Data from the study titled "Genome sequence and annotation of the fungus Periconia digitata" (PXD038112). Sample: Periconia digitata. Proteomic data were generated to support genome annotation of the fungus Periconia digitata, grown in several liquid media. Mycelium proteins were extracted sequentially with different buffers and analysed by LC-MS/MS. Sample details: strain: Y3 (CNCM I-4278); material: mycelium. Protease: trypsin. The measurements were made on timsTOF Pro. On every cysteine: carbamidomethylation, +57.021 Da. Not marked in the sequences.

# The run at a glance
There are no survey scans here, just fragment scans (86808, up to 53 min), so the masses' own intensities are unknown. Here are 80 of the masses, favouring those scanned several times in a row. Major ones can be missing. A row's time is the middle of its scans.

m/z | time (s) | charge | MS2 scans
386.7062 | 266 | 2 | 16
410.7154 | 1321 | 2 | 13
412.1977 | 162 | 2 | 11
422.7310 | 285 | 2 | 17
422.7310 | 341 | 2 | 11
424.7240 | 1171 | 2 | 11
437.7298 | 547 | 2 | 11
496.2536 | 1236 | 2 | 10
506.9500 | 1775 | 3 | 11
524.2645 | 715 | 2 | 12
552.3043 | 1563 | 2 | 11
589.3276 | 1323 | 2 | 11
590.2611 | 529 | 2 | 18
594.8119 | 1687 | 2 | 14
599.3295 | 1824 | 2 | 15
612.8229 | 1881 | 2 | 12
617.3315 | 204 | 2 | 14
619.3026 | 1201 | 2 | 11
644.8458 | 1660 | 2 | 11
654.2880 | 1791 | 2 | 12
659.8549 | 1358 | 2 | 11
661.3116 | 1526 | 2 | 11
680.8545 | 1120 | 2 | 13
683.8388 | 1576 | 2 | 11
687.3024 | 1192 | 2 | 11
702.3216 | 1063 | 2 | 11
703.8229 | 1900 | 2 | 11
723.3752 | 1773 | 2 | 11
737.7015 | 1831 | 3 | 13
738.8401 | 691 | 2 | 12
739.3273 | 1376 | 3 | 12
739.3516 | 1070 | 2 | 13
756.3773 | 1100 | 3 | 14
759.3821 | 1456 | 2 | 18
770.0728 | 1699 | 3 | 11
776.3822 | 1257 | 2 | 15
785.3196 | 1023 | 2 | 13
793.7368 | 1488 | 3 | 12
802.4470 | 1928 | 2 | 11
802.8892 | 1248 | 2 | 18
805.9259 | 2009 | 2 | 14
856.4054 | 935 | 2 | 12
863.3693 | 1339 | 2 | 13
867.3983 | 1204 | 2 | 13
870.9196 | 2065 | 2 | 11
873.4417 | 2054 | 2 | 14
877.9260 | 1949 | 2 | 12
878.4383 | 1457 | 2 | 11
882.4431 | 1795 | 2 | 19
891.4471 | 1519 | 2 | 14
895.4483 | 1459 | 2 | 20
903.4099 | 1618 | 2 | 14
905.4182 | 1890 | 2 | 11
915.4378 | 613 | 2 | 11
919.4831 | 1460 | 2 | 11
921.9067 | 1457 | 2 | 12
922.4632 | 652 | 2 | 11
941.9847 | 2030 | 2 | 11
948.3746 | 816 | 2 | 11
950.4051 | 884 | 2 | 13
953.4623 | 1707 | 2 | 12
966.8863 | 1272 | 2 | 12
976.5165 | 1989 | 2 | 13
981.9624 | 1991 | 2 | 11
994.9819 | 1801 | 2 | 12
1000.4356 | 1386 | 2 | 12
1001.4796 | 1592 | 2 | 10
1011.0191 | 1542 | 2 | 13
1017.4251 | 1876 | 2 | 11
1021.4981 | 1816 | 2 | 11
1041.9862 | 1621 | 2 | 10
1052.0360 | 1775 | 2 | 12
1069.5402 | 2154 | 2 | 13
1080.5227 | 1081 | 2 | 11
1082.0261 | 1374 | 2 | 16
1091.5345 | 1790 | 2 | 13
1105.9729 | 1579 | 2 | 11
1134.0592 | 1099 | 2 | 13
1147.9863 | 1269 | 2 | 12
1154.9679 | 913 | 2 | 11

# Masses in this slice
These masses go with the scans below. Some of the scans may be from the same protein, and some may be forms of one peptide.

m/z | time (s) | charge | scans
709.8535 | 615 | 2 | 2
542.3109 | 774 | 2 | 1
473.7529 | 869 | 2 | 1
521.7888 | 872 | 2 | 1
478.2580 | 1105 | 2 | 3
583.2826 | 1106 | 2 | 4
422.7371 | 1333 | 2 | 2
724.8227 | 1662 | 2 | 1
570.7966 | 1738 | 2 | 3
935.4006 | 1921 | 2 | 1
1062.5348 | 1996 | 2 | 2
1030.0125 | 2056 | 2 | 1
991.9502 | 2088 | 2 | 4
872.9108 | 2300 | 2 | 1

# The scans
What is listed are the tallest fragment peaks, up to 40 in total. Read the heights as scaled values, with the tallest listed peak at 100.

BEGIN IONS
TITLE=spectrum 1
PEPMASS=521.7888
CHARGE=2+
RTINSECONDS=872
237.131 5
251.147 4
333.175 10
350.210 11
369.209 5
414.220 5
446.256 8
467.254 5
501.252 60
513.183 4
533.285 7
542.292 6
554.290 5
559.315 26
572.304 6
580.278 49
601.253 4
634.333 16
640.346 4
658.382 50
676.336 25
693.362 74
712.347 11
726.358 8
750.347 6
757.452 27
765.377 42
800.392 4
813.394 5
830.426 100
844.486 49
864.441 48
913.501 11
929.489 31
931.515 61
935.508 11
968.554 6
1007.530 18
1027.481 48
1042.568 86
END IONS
Fragment ions: 580.278 y5, 693.362 y6 +L, 830.426 y7 +H, 929.489 y8 +V, 676.336 y6-NH3, 813.394 y7-NH3
Match: LVHLSNGFR, 0.80; something unlisted, 0.20
From: Fatty acid synthase subunit beta (PDIGIT_LOCUS13349, A0A9W4UNV6), if the peptide is right

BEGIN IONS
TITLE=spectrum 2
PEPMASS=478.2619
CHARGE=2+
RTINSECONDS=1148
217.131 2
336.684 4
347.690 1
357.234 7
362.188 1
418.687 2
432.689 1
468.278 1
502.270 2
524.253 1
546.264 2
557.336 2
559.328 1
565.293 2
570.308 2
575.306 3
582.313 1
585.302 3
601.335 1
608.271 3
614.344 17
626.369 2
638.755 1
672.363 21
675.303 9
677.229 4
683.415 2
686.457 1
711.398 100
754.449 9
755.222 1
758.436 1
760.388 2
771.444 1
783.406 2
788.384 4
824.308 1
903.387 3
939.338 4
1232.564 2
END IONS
Fragment ions: 557.336 y5, 614.344 y6 +G, 711.398 y7 +P, 468.278 y4-H2O, 347.690 y7-NH3^2+
Match: MLPGAEPLK, 0.85; something unlisted, 0.15
From: Fatty acid synthase subunit beta (PDIGIT_LOCUS13349, A0A9W4UNV6)

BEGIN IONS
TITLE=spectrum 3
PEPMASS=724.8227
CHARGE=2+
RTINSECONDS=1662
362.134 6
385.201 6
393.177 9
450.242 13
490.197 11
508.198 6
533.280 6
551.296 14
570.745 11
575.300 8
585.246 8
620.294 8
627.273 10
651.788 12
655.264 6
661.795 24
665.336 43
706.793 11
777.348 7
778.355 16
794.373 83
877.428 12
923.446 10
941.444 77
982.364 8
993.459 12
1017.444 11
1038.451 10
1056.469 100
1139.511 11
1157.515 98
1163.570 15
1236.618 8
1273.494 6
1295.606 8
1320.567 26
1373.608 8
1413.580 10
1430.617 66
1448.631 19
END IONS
Fragment ions: 450.242 y3 +FQR, 551.296 y4 +T, 665.336 y5 +N, 794.373 y6 +E, 941.444 y7 +F, 1056.469 y8 +D, 1157.515 y9 +T, 1320.567 y10 +Y, 393.177 b4, 508.198 b5 +D, 655.264 b6 +F, 533.280 y4-H2O, 777.348 y6-NH3, 923.446 y7-H2O, 1038.451 y8-H2O, 1139.511 y9-H2O, 570.745 y9-NH3^2+, 651.788 y10-H2O^2+, 1373.608 y11-H2O, 490.197 b5-H2O, 982.364 b9-NH3, 627.273 a6, 1448.631 parent
Match: GAYTDFENTFQR, 0.99
From: Fatty acid synthase subunit beta (PDIGIT_LOCUS13349, A0A9W4UNV6)

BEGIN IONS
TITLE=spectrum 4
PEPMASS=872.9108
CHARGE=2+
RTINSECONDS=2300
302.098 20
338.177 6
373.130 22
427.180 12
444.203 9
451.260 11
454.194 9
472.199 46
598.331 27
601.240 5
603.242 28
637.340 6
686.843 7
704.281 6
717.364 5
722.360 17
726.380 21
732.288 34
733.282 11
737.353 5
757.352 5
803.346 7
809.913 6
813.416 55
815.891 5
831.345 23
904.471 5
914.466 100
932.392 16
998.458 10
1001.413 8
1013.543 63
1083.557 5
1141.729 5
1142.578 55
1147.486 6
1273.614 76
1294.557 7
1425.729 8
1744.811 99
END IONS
Fragment ions: 338.177 y2 +YR, 451.260 y3 +L, 598.331 y4 +F, 726.380 y5 +Q, 813.416 y6 +S, 914.466 y7 +T, 1013.543 y8 +V, 1142.578 y9 +E, 1273.614 y10 +M, 686.843 y11^2+ +V, 722.360 y12^2+ +A, 302.098 b3 +DGE, 373.130 b4 +A, 472.199 b5 +V, 603.242 b6 +M, 732.288 b7 +E, 831.345 b8 +V, 932.392 b9 +T, 1147.486 b11 +SQ, 1294.557 b12 +F, 1425.729 y12-H2O, 454.194 b5-H2O, 1001.413 b10-H2O, 444.203 a5, 704.281 a7, 1744.811 parent
Match: DGEAVMEVTSQFLYR, 0.99
From: Fatty acid synthase subunit beta (PDIGIT_LOCUS13349, A0A9W4UNV6)

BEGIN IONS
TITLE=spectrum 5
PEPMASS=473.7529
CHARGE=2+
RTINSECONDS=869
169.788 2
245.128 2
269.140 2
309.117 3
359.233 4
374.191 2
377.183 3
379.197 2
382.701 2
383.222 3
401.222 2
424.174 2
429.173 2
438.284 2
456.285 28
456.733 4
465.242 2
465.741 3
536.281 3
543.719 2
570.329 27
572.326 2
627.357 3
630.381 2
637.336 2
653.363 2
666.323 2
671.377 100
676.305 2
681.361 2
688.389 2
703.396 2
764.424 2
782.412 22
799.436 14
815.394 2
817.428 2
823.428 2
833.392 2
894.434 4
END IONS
Fragment ions: 359.233 y3 +IAR, 456.285 y4 +P, 570.329 y5 +N, 671.377 y6 +T, 799.436 y7 +Q, 377.183 b3 +FQT, 653.363 y6-H2O, 782.412 y7-NH3, 465.242 parent-NH3^2+
Match: FQTNPIAR, 0.99
From: Fatty acid synthase subunit beta (PDIGIT_LOCUS13349, A0A9W4UNV6)

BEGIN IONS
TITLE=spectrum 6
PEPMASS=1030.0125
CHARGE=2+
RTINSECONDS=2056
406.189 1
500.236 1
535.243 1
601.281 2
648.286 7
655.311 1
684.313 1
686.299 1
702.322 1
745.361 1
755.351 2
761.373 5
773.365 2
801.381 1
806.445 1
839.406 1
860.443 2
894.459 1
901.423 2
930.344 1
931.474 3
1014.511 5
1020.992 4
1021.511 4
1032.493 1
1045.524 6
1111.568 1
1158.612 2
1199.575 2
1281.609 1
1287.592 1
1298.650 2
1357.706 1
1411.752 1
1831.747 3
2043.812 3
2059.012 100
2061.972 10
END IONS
Fragment ions: 406.189 y4, 648.286 y6 +NQ, 761.373 y7 +I, 860.443 y8 +V, 931.474 y9 +A, 1045.524 y10 +N, 1158.612 y11 +I, 1357.706 y13 +AQ, 894.459 y17^2+, 500.236 b5, 601.281 b6 +T, 702.322 b7 +T, 773.365 b8 +A, 901.423 b9 +Q, 1014.511 b10 +I, 1199.575 b12 +NA, 1298.650 b13 +V, 1411.752 b14 +I, 684.313 b7-H2O, 755.351 b8-H2O, 1281.609 b13-NH3, 1021.511 parent-NH3^2+, 2059.012 parent
Match: GDVLDTTAQINAVINQDSGK, 0.99
From: Fatty acid synthase subunit beta (PDIGIT_LOCUS13349, A0A9W4UNV6)

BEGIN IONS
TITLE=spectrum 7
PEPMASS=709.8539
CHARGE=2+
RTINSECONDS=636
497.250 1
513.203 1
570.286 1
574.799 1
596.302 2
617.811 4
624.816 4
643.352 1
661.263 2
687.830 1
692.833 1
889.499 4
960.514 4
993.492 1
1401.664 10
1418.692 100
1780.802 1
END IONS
Fragment ions: 643.352 y5, 889.499 y7 +FV, 960.514 y8 +A, 513.203 b6-NH3
Match: GNTGEAFVERPNK, 0.80; something unlisted, 0.20
From: Fatty acid synthase subunit beta (PDIGIT_LOCUS13349, A0A9W4UNV6), if the peptide is right

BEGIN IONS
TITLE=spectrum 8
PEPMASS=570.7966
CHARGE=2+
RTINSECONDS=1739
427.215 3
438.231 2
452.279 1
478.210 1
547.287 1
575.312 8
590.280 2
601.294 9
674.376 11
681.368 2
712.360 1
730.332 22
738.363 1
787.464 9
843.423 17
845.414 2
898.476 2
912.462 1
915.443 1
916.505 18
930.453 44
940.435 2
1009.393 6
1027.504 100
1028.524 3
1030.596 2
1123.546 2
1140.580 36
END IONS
Fragment ions: 438.231 y4, 601.294 y5 +Y, 730.332 y6 +E, 843.423 y7 +I, 930.453 y8 +S, 1027.504 y9 +P, 1140.580 parent, 427.215 int. PSIE, 590.280 int. PSIEY
Match: IPSIEYFGSK, 0.99
From: Fatty acid synthase subunit beta (PDIGIT_LOCUS13349, A0A9W4UNV6)

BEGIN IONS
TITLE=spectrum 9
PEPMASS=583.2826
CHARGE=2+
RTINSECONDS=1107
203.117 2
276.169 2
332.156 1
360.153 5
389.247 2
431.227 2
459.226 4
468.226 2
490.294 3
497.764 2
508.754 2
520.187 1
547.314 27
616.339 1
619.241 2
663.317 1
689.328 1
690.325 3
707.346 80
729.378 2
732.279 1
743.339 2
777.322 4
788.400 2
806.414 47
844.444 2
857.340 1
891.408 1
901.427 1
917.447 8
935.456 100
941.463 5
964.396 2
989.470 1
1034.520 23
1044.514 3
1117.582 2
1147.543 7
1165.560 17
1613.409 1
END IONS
Fragment ions: 276.169 y2 +TR, 389.247 y3 +I, 490.294 y4 +T, 547.314 y5 +G, 707.346 y6 +C, 806.414 y7 +V, 935.456 y8 +E, 468.226 y8^2+, 1034.520 y9 +V, 360.153 b3 +MVE, 459.226 b4 +V, 777.322 b7 +CGT, 689.328 y6-H2O, 690.325 y6-NH3, 788.400 y7-H2O, 917.447 y8-H2O, 508.754 y9-H2O^2+, 203.117 a2, 431.227 a4, 1165.560 parent
Match: MVEVCGTITR, 0.99
From: Fatty acid synthase subunit beta (PDIGIT_LOCUS13349, A0A9W4UNV6)

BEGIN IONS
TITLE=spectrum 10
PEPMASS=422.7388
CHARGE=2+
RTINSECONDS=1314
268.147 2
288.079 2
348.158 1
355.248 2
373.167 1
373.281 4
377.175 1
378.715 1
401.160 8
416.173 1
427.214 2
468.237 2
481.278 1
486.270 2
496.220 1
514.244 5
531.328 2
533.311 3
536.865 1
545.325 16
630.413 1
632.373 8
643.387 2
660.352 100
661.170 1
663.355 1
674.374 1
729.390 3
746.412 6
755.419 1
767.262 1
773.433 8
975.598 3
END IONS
Fragment ions: 373.281 y3 +LLK, 545.325 y5 +GD, 660.352 y6 +D, 773.433 y7 +I, 755.419 y7-H2O, 378.715 y7-NH3^2+
Match: AIDGDLLK, 0.95
From: Fatty acid synthase subunit beta (PDIGIT_LOCUS13349, A0A9W4UNV6)

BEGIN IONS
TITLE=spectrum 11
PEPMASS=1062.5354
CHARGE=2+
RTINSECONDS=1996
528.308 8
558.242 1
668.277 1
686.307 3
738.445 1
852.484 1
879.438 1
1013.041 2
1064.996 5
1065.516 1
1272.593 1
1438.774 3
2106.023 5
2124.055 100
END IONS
Fragment ions: 528.308 y5, 738.445 y7 +PI, 852.484 y8 +N, 1438.774 y13, 558.242 b6, 686.307 b7 +Q, 1272.593 b12, 2124.055 parent
Match: NGSAIDQPVNFENPIPLNGK, 0.90
From: Fatty acid synthase subunit beta (PDIGIT_LOCUS13349, A0A9W4UNV6)

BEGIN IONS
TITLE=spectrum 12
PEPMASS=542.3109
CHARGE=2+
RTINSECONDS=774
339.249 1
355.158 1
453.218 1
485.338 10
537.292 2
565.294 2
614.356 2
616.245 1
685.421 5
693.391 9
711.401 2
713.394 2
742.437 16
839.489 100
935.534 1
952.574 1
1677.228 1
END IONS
Compared with scan 2, the neutral mass is about 128.10 Da heavier. Shifted by that mass: that scan's y5 to 685.421 (y6 here), y6 to 742.437 (y7 here), y7 to 839.489 (y8 here).
Fragment ions: 485.338 y4, 685.421 y6 +AE, 742.437 y7 +G, 839.489 y8 +P, 952.574 y9 +L, 935.534 y9-NH3, 355.158 int. PGAE, 565.294 int. PGAEPL
Match: MLPGAEPLKK, 0.99
From: Fatty acid synthase subunit beta (PDIGIT_LOCUS13349, A0A9W4UNV6)

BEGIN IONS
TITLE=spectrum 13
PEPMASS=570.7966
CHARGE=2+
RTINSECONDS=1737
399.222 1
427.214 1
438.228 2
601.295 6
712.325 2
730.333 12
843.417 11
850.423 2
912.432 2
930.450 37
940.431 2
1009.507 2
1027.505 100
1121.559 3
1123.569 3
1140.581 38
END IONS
Same precursor as scan 8 and at about the same time. Shared peaks include that scan's y4, y5, y6, y7, y8 and y9.
Fragment ions: 438.228 y4, 601.295 y5 +Y, 730.333 y6 +E, 843.417 y7 +I, 930.450 y8 +S, 1027.505 y9 +P, 850.423 b7, 712.325 y6-H2O, 912.432 y8-H2O, 1009.507 y9-H2O, 1140.581 parent, 427.214 int. PSIE
Match: IPSIEYFGSK, 0.99
From: Fatty acid synthase subunit beta (PDIGIT_LOCUS13349, A0A9W4UNV6)

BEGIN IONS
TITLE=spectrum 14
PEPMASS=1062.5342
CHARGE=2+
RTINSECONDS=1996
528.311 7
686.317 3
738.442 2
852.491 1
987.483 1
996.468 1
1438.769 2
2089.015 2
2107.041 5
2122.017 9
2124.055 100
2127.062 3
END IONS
Same precursor as scan 11 and at about the same time. Shared peaks include that scan's b7, y5, y7, y8 and y13.
Fragment ions: 528.311 y5, 738.442 y7 +PI, 852.491 y8 +N, 1438.769 y13, 686.317 b7, 996.468 b10 +PVN, 2124.055 parent
Match: NGSAIDQPVNFENPIPLNGK, 0.90
From: Fatty acid synthase subunit beta (PDIGIT_LOCUS13349, A0A9W4UNV6)

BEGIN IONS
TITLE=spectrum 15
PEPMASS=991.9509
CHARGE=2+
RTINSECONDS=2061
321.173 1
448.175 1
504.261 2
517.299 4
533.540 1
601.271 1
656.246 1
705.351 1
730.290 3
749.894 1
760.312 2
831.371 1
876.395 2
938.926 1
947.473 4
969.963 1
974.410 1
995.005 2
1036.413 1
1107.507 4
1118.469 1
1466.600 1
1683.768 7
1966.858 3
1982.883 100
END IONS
Fragment ions: 321.173 y3 +SSK, 517.299 y5 +PV, 947.473 y9, 1107.507 y10 +C, 504.261 b4, 876.395 b7 +NEE, 1036.413 b8 +C, 1466.600 b12, 760.312 y14-NH3^2+, 601.271 b5-NH3, 1982.883 parent
Match: IWFGNEECPFDAPVSSK, 0.90
From: Fatty acid synthase subunit beta (PDIGIT_LOCUS13349, A0A9W4UNV6)

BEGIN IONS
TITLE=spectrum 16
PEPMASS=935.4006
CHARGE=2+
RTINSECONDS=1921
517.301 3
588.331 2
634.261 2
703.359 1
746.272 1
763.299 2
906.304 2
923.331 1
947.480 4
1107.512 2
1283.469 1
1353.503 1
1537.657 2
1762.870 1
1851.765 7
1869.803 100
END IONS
Relative to scan 15, this peptide measures about 113.10 Da lighter. Recurring here: that scan's y5, y9 and y10. Moved by the same mass: that scan's b7 to 763.299 (b6 here), b8 to 923.331 (b7 here), b12 to 1353.503 (b11 here).
Fragment ions: 517.301 y5, 588.331 y6 +A, 703.359 y7 +D, 947.480 y9 +PF, 1107.512 y10 +C, 634.261 b5, 763.299 b6 +E, 923.331 b7 +C, 1353.503 b11, 746.272 b6-NH3, 906.304 b7-NH3, 1869.803 parent
Match: WFGNEECPFDAPVSSK, 0.90
From: Fatty acid synthase subunit beta (PDIGIT_LOCUS13349, A0A9W4UNV6)

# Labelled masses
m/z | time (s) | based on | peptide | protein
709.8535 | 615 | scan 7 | GNTGEAFVERPNK (uncertain) | Fatty acid synthase subunit beta (A0A9W4UNV6), if the peptide is right
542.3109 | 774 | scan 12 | MLPGAEPLKK | Fatty acid synthase subunit beta (A0A9W4UNV6)
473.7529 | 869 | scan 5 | FQTNPIAR | Fatty acid synthase subunit beta (A0A9W4UNV6)
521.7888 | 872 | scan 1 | LVHLSNGFR (uncertain) | Fatty acid synthase subunit beta (A0A9W4UNV6), if the peptide is right
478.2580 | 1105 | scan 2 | MLPGAEPLK | Fatty acid synthase subunit beta (A0A9W4UNV6)
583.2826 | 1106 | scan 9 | MVEVCGTITR | Fatty acid synthase subunit beta (A0A9W4UNV6)
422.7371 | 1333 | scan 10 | AIDGDLLK | Fatty acid synthase subunit beta (A0A9W4UNV6)
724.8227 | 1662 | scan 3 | GAYTDFENTFQR | Fatty acid synthase subunit beta (A0A9W4UNV6)
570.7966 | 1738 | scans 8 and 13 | IPSIEYFGSK | Fatty acid synthase subunit beta (A0A9W4UNV6)
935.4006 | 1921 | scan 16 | WFGNEECPFDAPVSSK | Fatty acid synthase subunit beta (A0A9W4UNV6)
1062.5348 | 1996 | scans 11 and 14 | NGSAIDQPVNFENPIPLNGK | Fatty acid synthase subunit beta (A0A9W4UNV6)
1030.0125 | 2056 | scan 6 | GDVLDTTAQINAVINQDSGK | Fatty acid synthase subunit beta (A0A9W4UNV6)
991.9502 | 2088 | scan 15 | IWFGNEECPFDAPVSSK | Fatty acid synthase subunit beta (A0A9W4UNV6)
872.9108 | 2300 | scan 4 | DGEAVMEVTSQFLYR | Fatty acid synthase subunit beta (A0A9W4UNV6)

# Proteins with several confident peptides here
- Scans 2, 3, 4, 5, 6, 8, 9, 10, 11, 12, 13, 14, 15 and 16: 12 peptides of Fatty acid synthase subunit beta (PDIGIT_LOCUS13349, A0A9W4UNV6). These scans cover residues 1106-1115, 1182-1189, 1287-1303, 1361-1368, 1378-1444 and 1542-1561 of its 2084 residues. Scans 1 and 7 may belong here too.